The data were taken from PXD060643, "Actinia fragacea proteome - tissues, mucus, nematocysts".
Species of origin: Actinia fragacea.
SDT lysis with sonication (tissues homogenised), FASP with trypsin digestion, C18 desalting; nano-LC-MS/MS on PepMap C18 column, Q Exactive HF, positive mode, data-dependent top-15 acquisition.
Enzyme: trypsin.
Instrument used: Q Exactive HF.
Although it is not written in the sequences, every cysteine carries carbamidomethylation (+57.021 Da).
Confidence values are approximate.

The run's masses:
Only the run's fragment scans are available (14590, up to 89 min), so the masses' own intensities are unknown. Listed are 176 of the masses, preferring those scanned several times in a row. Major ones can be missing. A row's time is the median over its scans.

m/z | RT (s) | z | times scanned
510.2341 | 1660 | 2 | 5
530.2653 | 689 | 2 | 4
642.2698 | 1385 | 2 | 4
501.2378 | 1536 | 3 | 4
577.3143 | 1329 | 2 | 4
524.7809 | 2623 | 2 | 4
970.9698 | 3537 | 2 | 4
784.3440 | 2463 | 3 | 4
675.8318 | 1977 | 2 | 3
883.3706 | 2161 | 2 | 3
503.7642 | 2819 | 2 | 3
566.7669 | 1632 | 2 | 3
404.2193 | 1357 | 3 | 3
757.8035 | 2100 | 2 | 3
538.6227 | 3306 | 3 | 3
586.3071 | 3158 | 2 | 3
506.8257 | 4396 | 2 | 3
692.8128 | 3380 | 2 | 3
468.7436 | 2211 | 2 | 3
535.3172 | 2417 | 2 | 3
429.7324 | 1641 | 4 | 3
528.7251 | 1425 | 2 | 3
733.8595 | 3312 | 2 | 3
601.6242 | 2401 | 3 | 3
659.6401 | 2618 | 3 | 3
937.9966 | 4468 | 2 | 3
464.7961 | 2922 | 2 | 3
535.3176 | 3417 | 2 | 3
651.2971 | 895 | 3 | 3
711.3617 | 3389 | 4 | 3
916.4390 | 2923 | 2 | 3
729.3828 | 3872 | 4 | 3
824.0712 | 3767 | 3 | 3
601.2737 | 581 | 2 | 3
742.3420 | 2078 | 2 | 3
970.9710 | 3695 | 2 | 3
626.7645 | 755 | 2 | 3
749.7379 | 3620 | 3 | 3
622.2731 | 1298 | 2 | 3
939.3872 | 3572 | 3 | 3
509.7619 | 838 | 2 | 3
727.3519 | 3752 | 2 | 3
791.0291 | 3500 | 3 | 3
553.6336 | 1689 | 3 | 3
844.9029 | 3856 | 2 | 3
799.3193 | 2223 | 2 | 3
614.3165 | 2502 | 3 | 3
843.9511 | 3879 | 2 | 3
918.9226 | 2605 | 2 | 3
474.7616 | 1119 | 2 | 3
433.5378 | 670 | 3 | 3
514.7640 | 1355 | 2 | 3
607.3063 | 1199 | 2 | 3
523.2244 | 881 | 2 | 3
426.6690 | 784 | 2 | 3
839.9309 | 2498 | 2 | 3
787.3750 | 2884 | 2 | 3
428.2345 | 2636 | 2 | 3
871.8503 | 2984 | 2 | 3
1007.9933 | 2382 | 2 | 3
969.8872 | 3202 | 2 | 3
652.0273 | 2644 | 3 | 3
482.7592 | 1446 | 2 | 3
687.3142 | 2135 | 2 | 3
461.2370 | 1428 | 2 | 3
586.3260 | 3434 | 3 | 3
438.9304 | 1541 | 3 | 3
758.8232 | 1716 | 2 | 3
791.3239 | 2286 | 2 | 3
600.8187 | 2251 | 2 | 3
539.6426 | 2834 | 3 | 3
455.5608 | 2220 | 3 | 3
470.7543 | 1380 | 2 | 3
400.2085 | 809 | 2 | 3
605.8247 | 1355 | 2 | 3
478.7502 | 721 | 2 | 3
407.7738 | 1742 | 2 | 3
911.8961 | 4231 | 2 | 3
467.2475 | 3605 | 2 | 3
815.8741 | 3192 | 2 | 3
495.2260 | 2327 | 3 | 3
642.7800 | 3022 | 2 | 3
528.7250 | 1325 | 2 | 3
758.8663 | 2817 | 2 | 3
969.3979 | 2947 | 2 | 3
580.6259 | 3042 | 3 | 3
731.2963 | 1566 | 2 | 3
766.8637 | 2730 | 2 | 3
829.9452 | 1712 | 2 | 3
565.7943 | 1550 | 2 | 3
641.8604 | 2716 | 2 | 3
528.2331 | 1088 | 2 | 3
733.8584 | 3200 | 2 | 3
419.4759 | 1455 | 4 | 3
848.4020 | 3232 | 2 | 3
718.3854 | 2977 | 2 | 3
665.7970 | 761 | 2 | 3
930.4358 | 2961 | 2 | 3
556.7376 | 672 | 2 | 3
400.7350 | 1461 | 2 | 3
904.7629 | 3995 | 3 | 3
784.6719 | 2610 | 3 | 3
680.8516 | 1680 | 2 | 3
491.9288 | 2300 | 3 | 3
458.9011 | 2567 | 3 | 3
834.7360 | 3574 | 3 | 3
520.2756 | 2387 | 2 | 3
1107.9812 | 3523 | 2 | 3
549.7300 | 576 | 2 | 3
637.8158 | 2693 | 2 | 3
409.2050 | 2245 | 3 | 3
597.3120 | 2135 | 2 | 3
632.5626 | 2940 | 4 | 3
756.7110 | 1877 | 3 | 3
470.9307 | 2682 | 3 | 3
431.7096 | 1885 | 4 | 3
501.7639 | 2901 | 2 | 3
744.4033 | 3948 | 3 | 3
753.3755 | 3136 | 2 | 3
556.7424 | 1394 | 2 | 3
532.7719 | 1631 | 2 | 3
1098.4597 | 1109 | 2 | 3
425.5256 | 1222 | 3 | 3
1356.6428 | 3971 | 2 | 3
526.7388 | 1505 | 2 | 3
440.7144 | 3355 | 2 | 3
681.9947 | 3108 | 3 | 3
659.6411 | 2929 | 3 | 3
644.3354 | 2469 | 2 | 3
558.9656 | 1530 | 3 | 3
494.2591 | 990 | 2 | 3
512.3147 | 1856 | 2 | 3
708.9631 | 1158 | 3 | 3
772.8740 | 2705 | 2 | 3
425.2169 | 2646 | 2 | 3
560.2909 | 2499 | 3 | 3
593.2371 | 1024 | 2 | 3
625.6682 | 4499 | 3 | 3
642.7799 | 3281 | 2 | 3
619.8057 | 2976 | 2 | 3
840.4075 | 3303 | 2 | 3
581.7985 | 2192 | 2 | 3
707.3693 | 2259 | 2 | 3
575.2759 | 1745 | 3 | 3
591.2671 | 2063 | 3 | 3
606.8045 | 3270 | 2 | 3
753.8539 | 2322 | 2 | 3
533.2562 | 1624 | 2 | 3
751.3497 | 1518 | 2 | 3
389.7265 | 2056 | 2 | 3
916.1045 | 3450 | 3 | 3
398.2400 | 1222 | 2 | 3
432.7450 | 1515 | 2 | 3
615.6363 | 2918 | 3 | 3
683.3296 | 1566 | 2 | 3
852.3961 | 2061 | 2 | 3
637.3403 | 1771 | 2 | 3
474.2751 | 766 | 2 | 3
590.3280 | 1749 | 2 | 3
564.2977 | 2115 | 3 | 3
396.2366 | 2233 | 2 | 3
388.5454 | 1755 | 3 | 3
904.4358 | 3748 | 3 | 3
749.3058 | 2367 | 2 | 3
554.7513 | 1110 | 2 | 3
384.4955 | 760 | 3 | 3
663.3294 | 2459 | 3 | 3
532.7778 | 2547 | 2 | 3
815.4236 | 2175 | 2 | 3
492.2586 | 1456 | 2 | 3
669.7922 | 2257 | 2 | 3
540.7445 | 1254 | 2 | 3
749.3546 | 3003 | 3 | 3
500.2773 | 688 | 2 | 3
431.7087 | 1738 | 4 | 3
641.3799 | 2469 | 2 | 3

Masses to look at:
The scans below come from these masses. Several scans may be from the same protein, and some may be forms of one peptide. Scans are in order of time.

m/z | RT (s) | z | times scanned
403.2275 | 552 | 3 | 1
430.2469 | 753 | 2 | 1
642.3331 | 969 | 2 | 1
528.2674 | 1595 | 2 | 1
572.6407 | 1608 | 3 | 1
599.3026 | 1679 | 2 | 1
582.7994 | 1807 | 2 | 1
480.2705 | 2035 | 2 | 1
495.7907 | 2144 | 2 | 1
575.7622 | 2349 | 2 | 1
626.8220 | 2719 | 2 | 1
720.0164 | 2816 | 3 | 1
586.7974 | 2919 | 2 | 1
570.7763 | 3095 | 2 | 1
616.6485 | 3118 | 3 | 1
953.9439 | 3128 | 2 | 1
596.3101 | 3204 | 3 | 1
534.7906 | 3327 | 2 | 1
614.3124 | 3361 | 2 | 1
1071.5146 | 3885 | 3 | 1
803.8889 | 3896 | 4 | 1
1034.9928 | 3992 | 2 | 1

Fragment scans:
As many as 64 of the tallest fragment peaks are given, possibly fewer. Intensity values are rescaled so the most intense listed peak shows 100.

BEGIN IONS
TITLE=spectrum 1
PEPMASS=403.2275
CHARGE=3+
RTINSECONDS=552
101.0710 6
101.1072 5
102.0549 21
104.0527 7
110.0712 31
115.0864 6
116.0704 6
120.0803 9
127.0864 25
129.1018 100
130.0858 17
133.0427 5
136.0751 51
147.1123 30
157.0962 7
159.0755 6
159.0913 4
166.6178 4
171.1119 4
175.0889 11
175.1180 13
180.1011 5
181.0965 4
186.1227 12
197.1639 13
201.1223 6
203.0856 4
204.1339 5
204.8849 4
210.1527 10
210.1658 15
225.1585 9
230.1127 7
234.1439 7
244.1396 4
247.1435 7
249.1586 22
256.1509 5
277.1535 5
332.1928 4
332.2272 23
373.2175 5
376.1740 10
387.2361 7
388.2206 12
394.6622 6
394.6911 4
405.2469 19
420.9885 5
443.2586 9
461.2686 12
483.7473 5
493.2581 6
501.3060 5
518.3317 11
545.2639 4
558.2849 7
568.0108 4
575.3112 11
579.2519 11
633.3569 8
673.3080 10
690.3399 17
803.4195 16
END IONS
Fragment assignments: 147.1123 y1 | 332.2272 y3 | 166.6178 y3(2+) | 461.2686 y4 | 575.3112 y5 | 690.3399 y6 | 803.4195 y7 | 483.7473 y8(2+) | 405.2469 b3 | 518.3317 b4 | 633.3569 b5 | 129.1018 y1-H2O | 130.0858 y1-NH3 | 443.2586 y4-H2O | 558.2849 y5-NH3 | 673.3080 y6-NH3 | 225.1585 b2-NH3 | 387.2361 b3-H2O | 388.2206 b3-NH3 | 501.3060 b4-NH3 | 101.1072 a1 | 102.0549 imm. E | 136.0751 imm. Y
Peptide candidates:
  KLYLDNEGKK (secure)
From: Glutamyl aminopeptidase-like (LOC116299876, A0A6P8IDN8, Actinia tenebrosa)

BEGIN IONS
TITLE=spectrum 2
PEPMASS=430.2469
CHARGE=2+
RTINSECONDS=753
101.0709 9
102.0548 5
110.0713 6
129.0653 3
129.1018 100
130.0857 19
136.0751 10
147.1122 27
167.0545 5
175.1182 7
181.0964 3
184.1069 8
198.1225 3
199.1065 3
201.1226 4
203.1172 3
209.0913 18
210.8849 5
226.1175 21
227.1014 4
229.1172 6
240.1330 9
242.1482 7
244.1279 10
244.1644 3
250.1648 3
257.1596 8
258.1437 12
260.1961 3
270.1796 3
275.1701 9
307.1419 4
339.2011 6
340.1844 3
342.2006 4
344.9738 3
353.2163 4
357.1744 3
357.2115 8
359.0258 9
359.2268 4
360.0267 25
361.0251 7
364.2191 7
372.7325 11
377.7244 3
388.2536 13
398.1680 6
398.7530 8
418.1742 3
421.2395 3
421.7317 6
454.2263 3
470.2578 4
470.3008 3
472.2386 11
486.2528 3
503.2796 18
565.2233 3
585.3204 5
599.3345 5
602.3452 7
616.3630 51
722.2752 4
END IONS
Fragment assignments: 147.1122 y1 | 275.1701 y2 | 388.2536 y3 | 244.1644 y4(2+) | 616.3630 y5 | 372.7325 y6(2+) | 244.1279 b2 | 472.2386 b4 | 585.3204 b5 | 129.1018 y1-H2O | 130.0857 y1-NH3 | 257.1596 y2-H2O | 258.1437 y2-NH3 | 599.3345 y5-NH3 | 364.2191 y6-NH3(2+) | 226.1175 b2-H2O | 227.1014 b2-NH3 | 454.2263 b4-H2O | 421.2395 precursor-H2O(2+) | 421.7317 precursor-NH3(2+) | 339.2011 internal KEV-H2O | 342.2006 internal EVI | 357.2115 internal KEV | 470.2578 internal EVIQ | 101.0709 imm. Q | 102.0548 imm. E
Peptide candidates:
  DKEVIQK (probable)

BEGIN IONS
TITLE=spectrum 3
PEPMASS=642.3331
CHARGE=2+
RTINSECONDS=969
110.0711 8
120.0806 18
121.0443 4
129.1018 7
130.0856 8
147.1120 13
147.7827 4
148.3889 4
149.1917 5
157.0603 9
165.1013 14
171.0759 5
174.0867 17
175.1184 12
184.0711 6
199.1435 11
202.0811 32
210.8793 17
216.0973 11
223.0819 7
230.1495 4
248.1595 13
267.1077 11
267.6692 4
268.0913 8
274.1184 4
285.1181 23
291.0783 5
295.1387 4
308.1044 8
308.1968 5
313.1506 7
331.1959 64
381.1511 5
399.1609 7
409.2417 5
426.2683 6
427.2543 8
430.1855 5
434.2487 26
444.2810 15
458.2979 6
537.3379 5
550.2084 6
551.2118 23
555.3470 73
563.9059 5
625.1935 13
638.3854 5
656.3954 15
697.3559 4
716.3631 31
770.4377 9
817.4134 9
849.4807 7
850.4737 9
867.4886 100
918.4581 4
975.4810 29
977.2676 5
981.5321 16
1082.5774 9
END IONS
Fragment assignments: 147.1120 y1 | 248.1595 y2 | 458.2979 y4 | 555.3470 y5 | 656.3954 y6 | 770.4377 y7 | 867.4886 y8 | 434.2487 y8(2+) | 981.5321 y9 | 1082.5774 y10 | 202.0811 b2 | 129.1018 y1-H2O | 130.0856 y1-NH3 | 230.1495 y2-H2O | 537.3379 y5-H2O | 638.3854 y6-H2O | 849.4807 y8-H2O | 184.0711 b2-H2O | 285.1181 b3-H2O | 399.1609 b4-H2O | 174.0867 a2 | 216.0973 internal TN | 295.1387 internal TNP-H2O | 308.1968 internal PPI | 313.1506 internal TNP | 409.2417 internal TPPI
Peptide candidates:
  NSTNPNTPPITK (secure)
From: Uncharacterized protein LOC116306451 (LOC116306451, A0A6P8J2T4, Actinia tenebrosa)
Another precursor seems to contribute: FCGTTPQASTGR, 2+, precursor 641.79. Ions: 175.1184 y1 | 308.1044 b2 | 716.3631 y7 | 817.4134 y8 | 918.4581 y9 | 975.4810 y10

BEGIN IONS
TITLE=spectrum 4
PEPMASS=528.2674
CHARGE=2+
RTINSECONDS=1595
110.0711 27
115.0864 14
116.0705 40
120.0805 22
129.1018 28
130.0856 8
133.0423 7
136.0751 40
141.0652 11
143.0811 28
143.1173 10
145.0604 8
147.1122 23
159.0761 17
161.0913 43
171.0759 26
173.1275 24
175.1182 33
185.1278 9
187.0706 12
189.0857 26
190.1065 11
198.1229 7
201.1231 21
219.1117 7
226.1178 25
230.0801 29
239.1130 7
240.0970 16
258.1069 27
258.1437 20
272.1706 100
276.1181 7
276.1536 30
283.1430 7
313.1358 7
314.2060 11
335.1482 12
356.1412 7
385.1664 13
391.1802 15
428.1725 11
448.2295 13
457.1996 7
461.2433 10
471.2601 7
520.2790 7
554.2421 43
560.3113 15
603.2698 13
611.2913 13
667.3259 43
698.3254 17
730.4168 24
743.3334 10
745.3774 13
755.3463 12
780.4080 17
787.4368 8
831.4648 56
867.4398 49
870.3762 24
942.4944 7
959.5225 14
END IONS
Fragment assignments: 147.1122 y1 | 276.1536 y2 | 391.1802 y3 | 554.2421 y4 | 667.3259 y5 | 780.4080 y6 | 867.4398 y7 | 189.0857 b2 | 276.1181 b3 | 129.1018 y1-H2O | 130.0856 y1-NH3 | 258.1437 y2-H2O | 171.0759 b2-H2O | 258.1069 b3-H2O | 161.0913 a2 | 314.2060 internal SLL | 136.0751 imm. Y
Peptide candidates:
  STSLLYDEK (secure)
From: Glutamyl aminopeptidase-like (LOC116299876, A0A6P8IDN8, Actinia tenebrosa)

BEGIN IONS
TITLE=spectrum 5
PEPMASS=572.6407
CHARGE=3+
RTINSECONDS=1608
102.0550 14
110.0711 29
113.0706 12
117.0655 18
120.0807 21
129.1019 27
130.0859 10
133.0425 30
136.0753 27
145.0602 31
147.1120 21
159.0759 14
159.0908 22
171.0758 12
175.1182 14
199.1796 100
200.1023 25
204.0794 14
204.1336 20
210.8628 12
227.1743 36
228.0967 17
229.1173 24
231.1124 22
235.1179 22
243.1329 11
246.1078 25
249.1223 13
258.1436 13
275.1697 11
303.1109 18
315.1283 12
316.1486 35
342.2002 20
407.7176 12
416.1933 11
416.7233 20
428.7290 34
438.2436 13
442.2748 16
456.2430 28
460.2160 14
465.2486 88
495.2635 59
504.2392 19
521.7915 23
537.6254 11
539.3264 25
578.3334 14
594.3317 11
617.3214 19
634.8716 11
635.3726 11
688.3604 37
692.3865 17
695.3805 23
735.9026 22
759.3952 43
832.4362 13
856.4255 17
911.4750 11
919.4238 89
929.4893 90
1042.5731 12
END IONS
Fragment assignments: 147.1120 y1 | 759.3952 y7 | 929.4893 y9 | 465.2486 y9(2+) | 1042.5731 y10 | 521.7915 y10(2+) | 578.3334 y11(2+) | 129.1019 y1-H2O | 130.0859 y1-NH3 | 911.4750 y9-H2O | 456.2430 y9-H2O(2+) | 102.0550 imm. E | 133.0425 imm. C(cam)
Peptide candidates:
  TVECALLGIGPENKSK (favoured)
From: Uncharacterized protein LOC116287253 isoform X1 (LOC116287253, A0A6P8H2A9, Actinia tenebrosa), if the peptide is right

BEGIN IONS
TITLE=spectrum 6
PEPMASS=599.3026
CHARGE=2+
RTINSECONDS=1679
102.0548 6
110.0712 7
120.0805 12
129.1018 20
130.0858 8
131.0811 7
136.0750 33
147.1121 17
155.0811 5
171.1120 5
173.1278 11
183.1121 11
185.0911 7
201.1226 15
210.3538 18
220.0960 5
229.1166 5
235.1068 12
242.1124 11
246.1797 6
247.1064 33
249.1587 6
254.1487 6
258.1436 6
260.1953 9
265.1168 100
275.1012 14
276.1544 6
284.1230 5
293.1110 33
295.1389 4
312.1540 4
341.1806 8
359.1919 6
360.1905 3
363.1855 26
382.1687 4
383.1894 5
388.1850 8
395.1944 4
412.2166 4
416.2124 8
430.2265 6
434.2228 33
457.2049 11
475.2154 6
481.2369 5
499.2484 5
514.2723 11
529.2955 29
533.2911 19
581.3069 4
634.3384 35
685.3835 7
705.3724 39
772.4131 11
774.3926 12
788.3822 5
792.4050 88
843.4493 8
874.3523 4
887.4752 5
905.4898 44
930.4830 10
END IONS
Fragment assignments: 147.1121 y1 | 276.1544 y2 | 363.1855 y3 | 434.2228 y4 | 533.2911 y5 | 634.3384 y6 | 705.3724 y7 | 792.4050 y8 | 905.4898 y9 | 293.1110 b2 | 129.1018 y1-H2O | 130.0858 y1-NH3 | 258.1436 y2-H2O | 416.2124 y4-H2O | 774.3926 y8-H2O | 887.4752 y9-H2O | 275.1012 b2-H2O | 388.1850 b3-H2O | 475.2154 b4-H2O | 102.0548 a1 | 265.1168 a2 | 171.1120 internal VA | 173.1278 internal LS-CO | 183.1121 internal LS-H2O | 201.1226 internal LS | 359.1919 internal SATV | 136.0750 imm. Y
Peptide candidates:
  EYLSATVASEK (secure)
From: Glutamyl aminopeptidase-like (LOC116299876, A0A6P8IDN8, Actinia tenebrosa)

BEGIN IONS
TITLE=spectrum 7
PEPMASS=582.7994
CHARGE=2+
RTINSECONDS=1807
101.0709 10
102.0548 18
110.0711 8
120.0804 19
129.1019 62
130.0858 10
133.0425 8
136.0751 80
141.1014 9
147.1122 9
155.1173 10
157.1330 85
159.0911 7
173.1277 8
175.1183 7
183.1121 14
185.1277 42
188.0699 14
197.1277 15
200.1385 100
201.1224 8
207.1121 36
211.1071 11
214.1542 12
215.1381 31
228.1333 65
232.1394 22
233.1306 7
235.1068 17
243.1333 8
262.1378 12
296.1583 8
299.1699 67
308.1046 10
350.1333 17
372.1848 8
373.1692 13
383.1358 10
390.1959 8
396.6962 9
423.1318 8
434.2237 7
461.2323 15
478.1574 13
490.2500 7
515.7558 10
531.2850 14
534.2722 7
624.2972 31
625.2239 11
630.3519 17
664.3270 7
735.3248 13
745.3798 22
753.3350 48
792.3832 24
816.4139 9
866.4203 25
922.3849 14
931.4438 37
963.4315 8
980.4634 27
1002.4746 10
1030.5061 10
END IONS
Fragment assignments: 147.1122 y1 | 262.1378 y2 | 390.1959 y3 | 461.2323 y4 | 624.2972 y5 | 753.3350 y6 | 866.4203 y7 | 980.4634 y8 | 185.1277 b2 | 299.1699 b3 | 129.1019 y1-H2O | 130.0858 y1-NH3 | 372.1848 y3-H2O | 373.1692 y3-NH3 | 735.3248 y6-H2O | 963.4315 y8-NH3 | 157.1330 a2 | 101.0709 imm. Q | 102.0548 imm. E | 136.0751 imm. Y
Peptide candidates:
  ALNIEYAQDK (secure)
From: RNA-binding motif protein, X chromosome-like (LOC116299044, A0A6P8I4P2, Actinia tenebrosa)

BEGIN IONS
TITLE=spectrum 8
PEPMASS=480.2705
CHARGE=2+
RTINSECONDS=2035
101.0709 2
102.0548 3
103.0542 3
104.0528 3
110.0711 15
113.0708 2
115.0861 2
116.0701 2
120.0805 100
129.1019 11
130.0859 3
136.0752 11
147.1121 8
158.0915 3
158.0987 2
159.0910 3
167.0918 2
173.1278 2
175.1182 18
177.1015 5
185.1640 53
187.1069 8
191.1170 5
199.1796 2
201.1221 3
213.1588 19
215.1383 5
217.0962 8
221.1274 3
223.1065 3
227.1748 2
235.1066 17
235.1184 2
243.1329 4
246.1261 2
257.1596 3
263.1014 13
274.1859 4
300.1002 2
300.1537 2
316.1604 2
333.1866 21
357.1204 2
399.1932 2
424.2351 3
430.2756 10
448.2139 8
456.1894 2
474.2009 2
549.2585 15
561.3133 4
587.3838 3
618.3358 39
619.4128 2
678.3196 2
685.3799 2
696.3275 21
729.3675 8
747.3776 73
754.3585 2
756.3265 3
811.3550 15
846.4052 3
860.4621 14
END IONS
Fragment assignments: 175.1182 y1 | 274.1859 y2 | 430.2756 y4 | 561.3133 y5 | 618.3358 y6 | 747.3776 y7 | 860.4621 y8 | 213.1588 b2 | 158.0915 y1-NH3 | 257.1596 y2-NH3 | 729.3675 y7-H2O | 185.1640 a2 | 215.1383 internal LE-CO | 243.1329 internal LE | 300.1537 internal LEG | 102.0548 imm. E | 104.0528 imm. M
Peptide candidates:
  VLEGMGVVR (secure)
From: Peptidyl-prolyl cis-trans isomerase (LOC116286995, A0A6P8H1B5, Actinia tenebrosa)
Another precursor seems to contribute: FDFTDGTR, 2+, precursor 479.72. Ions: 263.1014 b2 | 333.1866 y3 | 448.2139 y4 | 549.2585 y5 | 696.3275 y6 | 811.3550 y7

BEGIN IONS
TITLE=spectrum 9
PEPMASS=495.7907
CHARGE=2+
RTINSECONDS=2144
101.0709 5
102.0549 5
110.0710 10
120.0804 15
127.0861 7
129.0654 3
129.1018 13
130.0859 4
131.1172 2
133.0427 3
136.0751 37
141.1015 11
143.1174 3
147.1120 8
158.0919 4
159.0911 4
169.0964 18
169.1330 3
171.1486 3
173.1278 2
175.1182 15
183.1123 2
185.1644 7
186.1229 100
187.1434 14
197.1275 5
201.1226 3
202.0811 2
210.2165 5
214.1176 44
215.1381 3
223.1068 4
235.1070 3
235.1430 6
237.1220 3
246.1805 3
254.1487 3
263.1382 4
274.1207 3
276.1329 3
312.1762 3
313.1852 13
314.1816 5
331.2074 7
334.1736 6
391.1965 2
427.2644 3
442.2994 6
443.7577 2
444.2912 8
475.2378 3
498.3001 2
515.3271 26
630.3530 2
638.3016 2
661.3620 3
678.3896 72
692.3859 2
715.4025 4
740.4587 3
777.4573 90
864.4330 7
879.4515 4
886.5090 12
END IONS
Fragment assignments: 175.1182 y1 | 331.2074 y3 | 444.2912 y4 | 515.3271 y5 | 678.3896 y6 | 777.4573 y7 | 214.1176 b2 | 313.1852 b3 | 158.0919 y1-NH3 | 314.1816 y3-NH3 | 427.2644 y4-NH3 | 498.3001 y5-NH3 | 661.3620 y6-NH3 | 186.1229 a2 | 235.1070 internal YA | 235.1430 internal VY-CO | 263.1382 internal VY | 334.1736 internal VYA | 136.0751 imm. Y
Peptide candidates:
  NVVYAIGVR (secure)
From: Glutamyl aminopeptidase-like (LOC116299876, A0A6P8IDN8, Actinia tenebrosa)

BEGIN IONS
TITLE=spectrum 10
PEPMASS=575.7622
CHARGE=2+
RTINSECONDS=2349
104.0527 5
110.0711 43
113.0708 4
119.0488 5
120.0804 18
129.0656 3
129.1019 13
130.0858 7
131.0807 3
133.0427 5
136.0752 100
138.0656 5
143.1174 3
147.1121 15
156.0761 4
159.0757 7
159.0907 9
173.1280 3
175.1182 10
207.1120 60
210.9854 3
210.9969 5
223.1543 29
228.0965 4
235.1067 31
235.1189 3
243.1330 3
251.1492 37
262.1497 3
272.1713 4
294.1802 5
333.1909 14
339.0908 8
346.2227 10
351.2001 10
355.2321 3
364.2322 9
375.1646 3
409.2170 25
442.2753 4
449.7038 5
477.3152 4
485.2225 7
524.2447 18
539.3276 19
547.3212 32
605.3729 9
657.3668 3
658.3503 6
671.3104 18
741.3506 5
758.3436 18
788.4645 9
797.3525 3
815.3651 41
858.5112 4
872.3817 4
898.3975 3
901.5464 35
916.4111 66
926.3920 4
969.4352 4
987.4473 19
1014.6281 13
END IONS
Fragment assignments: 175.1182 y1 | 262.1497 y2 | 409.2170 y3 | 524.2447 y4 | 671.3104 y5 | 758.3436 y6 | 815.3651 y7 | 916.4111 y8 | 987.4473 y9 | 235.1067 b2 | 797.3525 y7-H2O | 898.3975 y8-H2O | 449.7038 y8-H2O(2+) | 969.4352 y9-H2O | 485.2225 y9-H2O(2+) | 375.1646 b4-H2O | 207.1120 a2 | 131.0807 internal TG-CO | 159.0757 internal TG | 120.0804 imm. F | 136.0752 imm. Y
Peptide candidates:
  YATGSFDFSR (secure)
From: Glutamyl aminopeptidase-like (LOC116299876, A0A6P8IDN8, Actinia tenebrosa)

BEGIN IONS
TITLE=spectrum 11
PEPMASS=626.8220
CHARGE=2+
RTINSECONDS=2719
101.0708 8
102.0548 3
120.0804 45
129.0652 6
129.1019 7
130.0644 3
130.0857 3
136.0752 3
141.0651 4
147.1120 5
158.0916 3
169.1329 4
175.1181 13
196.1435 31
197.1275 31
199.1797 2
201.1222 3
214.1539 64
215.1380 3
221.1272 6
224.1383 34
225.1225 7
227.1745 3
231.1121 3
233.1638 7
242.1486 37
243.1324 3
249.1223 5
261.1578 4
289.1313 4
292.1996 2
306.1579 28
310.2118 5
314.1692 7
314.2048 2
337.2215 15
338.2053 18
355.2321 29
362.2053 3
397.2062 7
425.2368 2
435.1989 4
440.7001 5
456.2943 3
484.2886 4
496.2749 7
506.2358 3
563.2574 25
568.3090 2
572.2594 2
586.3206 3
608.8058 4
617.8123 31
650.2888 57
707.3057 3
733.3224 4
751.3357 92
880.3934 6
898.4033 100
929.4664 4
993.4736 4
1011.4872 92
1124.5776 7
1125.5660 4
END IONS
Fragment assignments: 175.1181 y1 | 306.1579 y2 | 435.1989 y3 | 506.2358 y4 | 563.2574 y5 | 650.2888 y6 | 751.3357 y7 | 898.4033 y8 | 1011.4872 y9 | 1124.5776 y10 | 242.1486 b2 | 355.2321 b3 | 158.0916 y1-NH3 | 289.1313 y2-NH3 | 733.3224 y7-H2O | 880.3934 y8-H2O | 440.7001 y8-H2O(2+) | 993.4736 y9-H2O | 224.1383 b2-H2O | 225.1225 b2-NH3 | 337.2215 b3-H2O | 338.2053 b3-NH3 | 484.2886 b4-H2O | 586.3206 b5-NH3 | 929.4664 b9-H2O | 101.0708 a1 | 214.1539 a2 | 617.8123 precursor-H2O(2+) | 129.0652 internal GA | 199.1797 internal LL-CO | 221.1272 internal FT-CO | 227.1745 internal LL | 231.1121 internal FT-H2O | 233.1638 internal LF-CO | 249.1223 internal FT | 261.1578 internal LF | 362.2053 internal LFT | 102.0548 imm. E | 120.0804 imm. F
Peptide candidates:
  QLLFTSGAEMR (secure)
From: Fructose-bisphosphate aldolase (LOC116288771, A0A6P8H7K2, Actinia tenebrosa)

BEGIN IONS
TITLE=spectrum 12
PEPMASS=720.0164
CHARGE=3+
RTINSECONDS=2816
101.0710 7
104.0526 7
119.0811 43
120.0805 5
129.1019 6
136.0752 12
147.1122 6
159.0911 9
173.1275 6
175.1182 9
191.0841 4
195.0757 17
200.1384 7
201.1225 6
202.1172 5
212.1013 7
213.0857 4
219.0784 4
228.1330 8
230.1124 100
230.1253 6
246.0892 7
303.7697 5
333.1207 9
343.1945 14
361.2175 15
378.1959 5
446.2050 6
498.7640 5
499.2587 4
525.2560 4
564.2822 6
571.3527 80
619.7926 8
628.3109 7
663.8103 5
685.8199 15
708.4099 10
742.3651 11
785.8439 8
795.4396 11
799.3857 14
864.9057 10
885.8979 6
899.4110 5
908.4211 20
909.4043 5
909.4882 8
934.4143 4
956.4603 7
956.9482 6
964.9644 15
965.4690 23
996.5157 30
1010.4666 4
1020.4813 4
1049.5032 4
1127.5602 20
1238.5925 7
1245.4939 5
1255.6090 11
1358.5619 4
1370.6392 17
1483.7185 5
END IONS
Fragment assignments: 175.1182 y1 | 361.2175 y3 | 571.3527 y5 | 708.4099 y6 | 795.4396 y7 | 909.4882 y8 | 996.5157 y9 | 498.7640 y9(2+) | 1127.5602 y10 | 564.2822 y10(2+) | 1255.6090 y11 | 628.3109 y11(2+) | 1370.6392 y12 | 685.8199 y12(2+) | 1483.7185 y13 | 742.3651 y13(2+) | 799.3857 y14(2+) | 864.9057 y15(2+) | 908.4211 y16(2+) | 964.9644 y17(2+) | 230.1124 b2 | 343.1945 b3 | 899.4110 b16(2+) | 1238.5925 y11-NH3 | 619.7926 y11-NH3(2+) | 1020.4813 y18-NH3(2+) | 212.1013 b2-H2O | 213.0857 b2-NH3 | 934.4143 b17-NH3(2+) | 202.1172 a2 | 173.1275 internal LS-CO | 191.0841 internal SM-CO | 200.1384 internal NL-CO | 201.1225 internal LS | 219.0784 internal SM | 228.1330 internal NL | 246.0892 internal MN | 333.1207 internal SMN | 446.2050 internal LSMN | 101.0710 imm. Q | 104.0526 imm. M | 965.4690 y17(2+) isotope
Peptide candidates:
  TQLSMNLDQMSNSHPISVR (secure)
From: Glutamyl aminopeptidase-like (LOC116299876, A0A6P8IDN8, Actinia tenebrosa)

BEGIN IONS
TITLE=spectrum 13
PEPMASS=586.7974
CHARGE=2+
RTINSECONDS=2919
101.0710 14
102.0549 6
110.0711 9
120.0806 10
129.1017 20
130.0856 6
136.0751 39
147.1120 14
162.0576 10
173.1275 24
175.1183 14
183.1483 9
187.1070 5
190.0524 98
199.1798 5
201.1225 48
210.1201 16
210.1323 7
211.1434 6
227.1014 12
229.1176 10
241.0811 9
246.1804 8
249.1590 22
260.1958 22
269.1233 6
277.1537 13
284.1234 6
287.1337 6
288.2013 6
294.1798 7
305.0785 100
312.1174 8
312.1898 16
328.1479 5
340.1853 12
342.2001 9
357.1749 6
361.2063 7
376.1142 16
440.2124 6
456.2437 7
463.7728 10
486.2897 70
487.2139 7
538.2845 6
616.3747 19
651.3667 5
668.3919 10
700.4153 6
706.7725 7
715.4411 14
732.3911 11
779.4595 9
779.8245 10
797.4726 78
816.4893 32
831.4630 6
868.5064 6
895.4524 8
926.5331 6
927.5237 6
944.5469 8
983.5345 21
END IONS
Fragment assignments: 147.1120 y1 | 260.1958 y2 | 486.2897 y4 | 700.4153 y6 | 797.4726 y7 | 868.5064 y8 | 983.5345 y9 | 190.0524 b1 | 305.0785 b2 | 376.1142 b3 | 129.1017 y1-H2O | 130.0856 y1-NH3 | 342.2001 y6-NH3(2+) | 779.4595 y7-H2O | 241.0811 b2-CH4SO | 312.1174 b3-CH4SO | 162.0576 a1 | 183.1483 internal PL-CO | 211.1434 internal PL | 227.1014 internal PE | 284.1234 internal DAP | 294.1798 internal PLT-H2O | 312.1898 internal PLT | 328.1479 internal TPE | 340.1853 internal PEL | 538.2845 internal PLTPE | 651.3667 internal PLTPEL | 102.0549 imm. E
Peptide candidates:
  (ac)-M(ox)DAPLTPELK (secure)
From: Fructose-bisphosphate aldolase (LOC116288771, A0A6P8H7K2, Actinia tenebrosa)

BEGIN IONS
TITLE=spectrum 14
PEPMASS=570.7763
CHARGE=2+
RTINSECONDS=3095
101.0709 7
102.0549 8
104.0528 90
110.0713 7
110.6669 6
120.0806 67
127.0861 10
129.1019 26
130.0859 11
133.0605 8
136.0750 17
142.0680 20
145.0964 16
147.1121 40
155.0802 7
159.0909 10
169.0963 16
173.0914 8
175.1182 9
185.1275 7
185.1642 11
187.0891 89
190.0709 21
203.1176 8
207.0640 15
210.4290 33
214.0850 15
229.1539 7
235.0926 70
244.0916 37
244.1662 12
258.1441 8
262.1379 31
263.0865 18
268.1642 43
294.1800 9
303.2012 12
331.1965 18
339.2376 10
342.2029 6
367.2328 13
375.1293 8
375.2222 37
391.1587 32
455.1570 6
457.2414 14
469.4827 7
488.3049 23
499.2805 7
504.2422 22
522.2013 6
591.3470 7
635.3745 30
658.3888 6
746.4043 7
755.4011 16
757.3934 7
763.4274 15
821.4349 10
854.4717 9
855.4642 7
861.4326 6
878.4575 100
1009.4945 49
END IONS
Fragment assignments: 147.1121 y1 | 262.1379 y2 | 375.2222 y3 | 488.3049 y4 | 635.3745 y5 | 763.4274 y6 | 878.4575 y7 | 1009.4945 y8 | 263.0865 b2 | 129.1019 y1-H2O | 130.0859 y1-NH3 | 746.4043 y6-NH3 | 861.4326 y7-NH3 | 235.0926 a2 | 244.0916 internal DQ | 342.2029 internal LLD | 375.1293 internal MDQ | 391.1587 internal DQF | 504.2422 internal DQFL | 522.2013 internal MDQF | 101.0709 imm. Q | 104.0528 imm. M | 120.0806 imm. F
Peptide candidates:
  MMDQFLLDK (secure)
From: Glutamyl aminopeptidase-like (LOC116299876, A0A6P8IDN8, Actinia tenebrosa)

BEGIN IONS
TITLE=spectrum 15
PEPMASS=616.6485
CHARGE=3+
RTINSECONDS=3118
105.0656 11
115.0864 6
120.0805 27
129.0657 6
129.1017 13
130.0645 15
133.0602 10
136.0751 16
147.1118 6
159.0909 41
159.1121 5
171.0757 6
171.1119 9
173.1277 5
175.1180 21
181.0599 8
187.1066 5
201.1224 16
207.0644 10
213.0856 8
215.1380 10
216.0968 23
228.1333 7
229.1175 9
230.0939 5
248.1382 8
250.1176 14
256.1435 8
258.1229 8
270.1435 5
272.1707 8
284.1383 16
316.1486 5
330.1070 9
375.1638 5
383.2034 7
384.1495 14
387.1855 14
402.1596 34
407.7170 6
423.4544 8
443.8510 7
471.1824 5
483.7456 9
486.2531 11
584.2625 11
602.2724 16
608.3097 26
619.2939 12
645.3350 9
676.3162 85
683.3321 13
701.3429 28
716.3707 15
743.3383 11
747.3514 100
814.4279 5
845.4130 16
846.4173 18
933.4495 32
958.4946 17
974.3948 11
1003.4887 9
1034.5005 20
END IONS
Fragment assignments: 175.1180 y1 | 619.2939 y5 | 676.3162 y6 | 747.3514 y7 | 846.4173 y8 | 933.4495 y9 | 1034.5005 y10 | 216.0968 b2 | 602.2724 b6 | 701.3429 b7 | 814.4279 b8 | 584.2625 b6-H2O | 683.3321 b7-H2O | 129.0657 internal AG | 159.1121 internal SV-CO | 171.1119 internal VA | 173.1277 internal TV-CO | 187.1066 internal SV | 201.1224 internal TV | 215.1380 internal IT | 228.1333 internal VAG | 316.1486 internal DTV | 387.1855 internal DTVA
Peptide candidates:
  SQDTVAVITSVAGNCVAR (secure)
From: Glutamyl aminopeptidase-like (LOC116299876, A0A6P8IDN8, Actinia tenebrosa)

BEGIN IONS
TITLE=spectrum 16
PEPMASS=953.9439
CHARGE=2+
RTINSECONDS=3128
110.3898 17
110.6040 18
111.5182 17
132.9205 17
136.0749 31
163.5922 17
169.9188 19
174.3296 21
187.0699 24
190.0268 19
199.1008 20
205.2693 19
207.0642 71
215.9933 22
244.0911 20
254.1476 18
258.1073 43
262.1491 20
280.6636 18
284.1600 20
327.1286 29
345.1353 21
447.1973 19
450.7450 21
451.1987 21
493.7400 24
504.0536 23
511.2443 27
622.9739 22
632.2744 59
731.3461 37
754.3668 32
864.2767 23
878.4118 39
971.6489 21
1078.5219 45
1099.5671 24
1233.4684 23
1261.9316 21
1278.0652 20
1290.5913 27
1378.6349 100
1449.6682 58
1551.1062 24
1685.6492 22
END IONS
Fragment assignments: 447.1973 y3 | 632.2744 y5 | 731.3461 y6 | 878.4118 y7 | 1078.5219 y9 | 1378.6349 y12 | 1449.6682 y13 | 187.0699 b2 | 258.1073 b3 | 345.1353 b4 | 327.1286 b4-H2O | 511.2443 b6-H2O | 244.0911 internal DQ | 136.0749 imm. Y
Peptide candidates:
  GEASLAGDQSLFVANHQY (probable)
From: Fructose-bisphosphate aldolase (LOC116288771, A0A6P8H7K2, Actinia tenebrosa)

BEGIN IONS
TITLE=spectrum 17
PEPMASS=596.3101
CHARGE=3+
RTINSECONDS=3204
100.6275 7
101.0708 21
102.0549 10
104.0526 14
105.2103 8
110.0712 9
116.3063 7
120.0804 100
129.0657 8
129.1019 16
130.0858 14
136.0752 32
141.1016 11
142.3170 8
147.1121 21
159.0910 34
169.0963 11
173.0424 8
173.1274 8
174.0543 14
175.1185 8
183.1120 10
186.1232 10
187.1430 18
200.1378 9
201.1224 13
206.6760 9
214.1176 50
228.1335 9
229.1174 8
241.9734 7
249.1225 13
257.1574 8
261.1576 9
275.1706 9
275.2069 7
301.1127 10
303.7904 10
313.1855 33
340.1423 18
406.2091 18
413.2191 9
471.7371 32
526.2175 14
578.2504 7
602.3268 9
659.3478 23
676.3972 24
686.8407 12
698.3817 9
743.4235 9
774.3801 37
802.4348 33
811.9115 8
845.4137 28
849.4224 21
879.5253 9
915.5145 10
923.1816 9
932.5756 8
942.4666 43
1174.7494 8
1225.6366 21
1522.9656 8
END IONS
Fragment assignments: no ion series assigned
Peptide candidates: unknown

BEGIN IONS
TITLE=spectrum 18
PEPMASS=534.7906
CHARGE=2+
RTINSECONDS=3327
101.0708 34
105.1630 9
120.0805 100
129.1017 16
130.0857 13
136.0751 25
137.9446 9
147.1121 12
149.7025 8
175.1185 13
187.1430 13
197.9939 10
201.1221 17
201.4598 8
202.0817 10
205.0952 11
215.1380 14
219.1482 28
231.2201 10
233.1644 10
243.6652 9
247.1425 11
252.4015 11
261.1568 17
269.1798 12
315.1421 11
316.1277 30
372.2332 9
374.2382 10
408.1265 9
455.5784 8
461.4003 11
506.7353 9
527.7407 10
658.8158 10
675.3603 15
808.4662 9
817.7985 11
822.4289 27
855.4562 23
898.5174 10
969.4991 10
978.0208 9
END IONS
Fragment assignments: 147.1121 y1 | 261.1568 y3 | 374.2382 y4 | 675.3603 y7 | 822.4289 y8 | 969.4991 y9 | 247.1425 b2 | 129.1017 y1-H2O | 130.0857 y1-NH3 | 219.1482 a2 | 120.0805 imm. F
Peptide candidates:
  VFFDVSIGGK (secure)
From: Peptidyl-prolyl cis-trans isomerase (LOC116286995, A0A6P8H1B5, Actinia tenebrosa)

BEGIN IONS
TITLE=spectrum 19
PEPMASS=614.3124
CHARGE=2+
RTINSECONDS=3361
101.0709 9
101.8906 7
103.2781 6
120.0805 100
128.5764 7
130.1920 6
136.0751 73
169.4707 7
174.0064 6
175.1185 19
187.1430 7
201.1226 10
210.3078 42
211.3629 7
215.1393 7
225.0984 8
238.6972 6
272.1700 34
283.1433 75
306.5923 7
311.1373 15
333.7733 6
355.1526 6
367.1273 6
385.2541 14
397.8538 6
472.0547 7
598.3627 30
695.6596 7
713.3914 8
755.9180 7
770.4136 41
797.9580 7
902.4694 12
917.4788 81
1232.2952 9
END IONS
Fragment assignments: 175.1185 y1 | 272.1700 y2 | 385.2541 y3 | 598.3627 y5 | 713.3914 y6 | 770.4136 y7 | 917.4788 y8 | 311.1373 b2 | 283.1433 a2 | 120.0805 imm. F | 136.0751 imm. Y
Peptide candidates:
  FYFGDNVIPR (secure)
From: Ribose-phosphate pyrophosphokinase 4-like (LOC116308110, A0A6P8J9A0, Actinia tenebrosa)

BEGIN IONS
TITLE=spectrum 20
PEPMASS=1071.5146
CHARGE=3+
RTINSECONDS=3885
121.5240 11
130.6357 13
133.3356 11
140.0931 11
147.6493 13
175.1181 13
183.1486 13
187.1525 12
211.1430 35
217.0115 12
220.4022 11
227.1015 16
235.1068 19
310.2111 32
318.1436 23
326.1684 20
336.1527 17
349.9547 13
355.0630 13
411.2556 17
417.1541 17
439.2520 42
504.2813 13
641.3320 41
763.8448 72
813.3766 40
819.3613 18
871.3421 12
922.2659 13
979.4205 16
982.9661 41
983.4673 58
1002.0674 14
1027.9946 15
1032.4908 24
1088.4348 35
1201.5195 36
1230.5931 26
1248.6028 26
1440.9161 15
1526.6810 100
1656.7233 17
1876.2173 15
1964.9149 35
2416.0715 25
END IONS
Fragment assignments: 175.1181 y1 | 504.2813 y4 | 641.3320 y5 | 813.3766 y7 | 1088.4348 y9 | 1201.5195 y10 | 1526.6810 y13 | 763.8448 y13(2+) | 1964.9149 y17 | 982.9661 y17(2+) | 1032.4908 y18(2+) | 235.1068 b2 | 336.1527 b3 | 979.4205 b8 | 1248.6028 b11 | 819.3613 y14-H2O(2+) | 318.1436 b3-H2O | 1230.5931 b11-H2O | 183.1486 internal PI-CO | 211.1430 internal PI | 227.1015 internal EP | 310.2111 internal IVP | 326.1684 internal VEP | 417.1541 internal CQQ | 439.2520 internal PIVE | 983.4673 y17(2+) isotope
Peptide candidates:
  YATICQQNGIVPIVEPEVLCDGDHSLER (probable)
From: Fructose-bisphosphate aldolase (LOC116288771, A0A6P8H7K2, Actinia tenebrosa)

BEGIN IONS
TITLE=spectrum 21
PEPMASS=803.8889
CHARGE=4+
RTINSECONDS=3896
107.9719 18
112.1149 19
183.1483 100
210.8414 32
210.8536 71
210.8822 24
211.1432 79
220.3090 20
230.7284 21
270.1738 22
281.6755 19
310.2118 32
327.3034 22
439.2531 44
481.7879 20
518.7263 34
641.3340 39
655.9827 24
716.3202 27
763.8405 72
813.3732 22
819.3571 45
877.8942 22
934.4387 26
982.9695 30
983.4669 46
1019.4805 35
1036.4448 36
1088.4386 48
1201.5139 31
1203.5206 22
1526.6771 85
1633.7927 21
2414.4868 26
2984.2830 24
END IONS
Same neutral mass as scan 20, at another charge and at about the same time. Recurring here: that scan's y5, y7, y9, y10, y13, y13(2+) and y17(2+).
Fragment assignments: 641.3340 y5 | 813.3732 y7 | 1088.4386 y9 | 1201.5139 y10 | 1526.6771 y13 | 763.8405 y13(2+) | 877.8942 y15(2+) | 934.4387 y16(2+) | 982.9695 y17(2+) | 1036.4448 b9 | 819.3571 y14-H2O(2+) | 310.2118 internal IVP | 439.2531 internal PIVE | 983.4669 y17(2+) isotope
Peptide candidates:
  YATICQQNGIVPIVEPEVLCDGDHSLER (probable)
From: Fructose-bisphosphate aldolase (LOC116288771, A0A6P8H7K2, Actinia tenebrosa)

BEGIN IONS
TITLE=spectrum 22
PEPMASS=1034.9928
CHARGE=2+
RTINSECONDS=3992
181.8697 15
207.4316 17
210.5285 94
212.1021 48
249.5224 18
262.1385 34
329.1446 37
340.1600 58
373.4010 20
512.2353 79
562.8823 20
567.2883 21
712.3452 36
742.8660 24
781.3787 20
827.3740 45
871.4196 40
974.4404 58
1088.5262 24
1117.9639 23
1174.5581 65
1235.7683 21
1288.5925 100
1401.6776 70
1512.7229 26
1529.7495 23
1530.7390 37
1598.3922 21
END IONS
Fragment assignments: 262.1385 y2 | 512.2353 y4 | 712.3452 y6 | 827.3740 y7 | 974.4404 y8 | 1174.5581 y10 | 1288.5925 y11 | 1401.6776 y12 | 1529.7495 y13 | 329.1446 b3 | 781.3787 b7 | 1512.7229 y13-NH3 | 212.1021 internal NP | 340.1600 internal PNQ | 567.2883 internal PNQIN
Peptide candidates:
  VDNPNQINSLFDSISYDK (secure)
From: Glutamyl aminopeptidase-like (LOC116299876, A0A6P8IDN8, Actinia tenebrosa)

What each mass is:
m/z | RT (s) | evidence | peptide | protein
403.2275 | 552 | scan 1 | KLYLDNEGKK | Glutamyl aminopeptidase-like (A0A6P8IDN8)
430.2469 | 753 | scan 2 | DKEVIQK | -
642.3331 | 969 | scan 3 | NSTNPNTPPITK | Uncharacterized protein LOC116306451 (A0A6P8J2T4)
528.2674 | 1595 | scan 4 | STSLLYDEK | Glutamyl aminopeptidase-like (A0A6P8IDN8)
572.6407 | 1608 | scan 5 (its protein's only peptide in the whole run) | TVECALLGIGPENKSK (uncertain) | Uncharacterized protein LOC116287253 isoform X1 (A0A6P8H2A9), if the peptide is right (rests on one peptide)
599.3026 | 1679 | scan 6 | EYLSATVASEK | Glutamyl aminopeptidase-like (A0A6P8IDN8)
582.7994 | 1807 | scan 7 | ALNIEYAQDK | RNA-binding motif protein, X chromosome-like (A0A6P8I4P2)
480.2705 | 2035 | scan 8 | VLEGMGVVR | Peptidyl-prolyl cis-trans isomerase (A0A6P8H1B5)
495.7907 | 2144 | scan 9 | NVVYAIGVR | Glutamyl aminopeptidase-like (A0A6P8IDN8)
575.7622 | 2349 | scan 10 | YATGSFDFSR | Glutamyl aminopeptidase-like (A0A6P8IDN8)
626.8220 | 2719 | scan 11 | QLLFTSGAEMR | Fructose-bisphosphate aldolase (A0A6P8H7K2)
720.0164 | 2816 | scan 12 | TQLSMNLDQMSNSHPISVR | Glutamyl aminopeptidase-like (A0A6P8IDN8)
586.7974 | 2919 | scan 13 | (ac)-M(ox)DAPLTPELK | Fructose-bisphosphate aldolase (A0A6P8H7K2)
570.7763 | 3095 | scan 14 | MMDQFLLDK | Glutamyl aminopeptidase-like (A0A6P8IDN8)
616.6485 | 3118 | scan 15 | SQDTVAVITSVAGNCVAR | Glutamyl aminopeptidase-like (A0A6P8IDN8)
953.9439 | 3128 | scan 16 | GEASLAGDQSLFVANHQY | Fructose-bisphosphate aldolase (A0A6P8H7K2)
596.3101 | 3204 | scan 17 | unknown | -
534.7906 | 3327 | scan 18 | VFFDVSIGGK | Peptidyl-prolyl cis-trans isomerase (A0A6P8H1B5)
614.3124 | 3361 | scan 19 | FYFGDNVIPR | Ribose-phosphate pyrophosphokinase 4-like (A0A6P8J9A0)
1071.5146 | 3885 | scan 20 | YATICQQNGIVPIVEPEVLCDGDHSLER | Fructose-bisphosphate aldolase (A0A6P8H7K2)
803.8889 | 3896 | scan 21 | YATICQQNGIVPIVEPEVLCDGDHSLER | Fructose-bisphosphate aldolase (A0A6P8H7K2)
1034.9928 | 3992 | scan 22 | VDNPNQINSLFDSISYDK | Glutamyl aminopeptidase-like (A0A6P8IDN8)

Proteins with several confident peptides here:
- Scans 1, 4, 6, 9, 10, 12, 14, 15 and 22: 9 peptides of Glutamyl aminopeptidase-like (LOC116299876, A0A6P8IDN8, Actinia tenebrosa). These scans cover residues 117-126, 412-420, 479-524, 834-842, 855-865, 896-913 and 931-940 of its 1081 residues.
- Scans 8 and 18: 2 peptides of Peptidyl-prolyl cis-trans isomerase (LOC116286995, A0A6P8H1B5, Actinia tenebrosa). These scans cover residues 52-61 and 178-186 of its 221 residues.
- Scans 11, 13, 16, 20 and 21: 4 peptides of Fructose-bisphosphate aldolase (LOC116288771, A0A6P8H7K2, Actinia tenebrosa). These scans cover residues 1-10, 58-68, 171-198 and 342-359 of its 359 residues.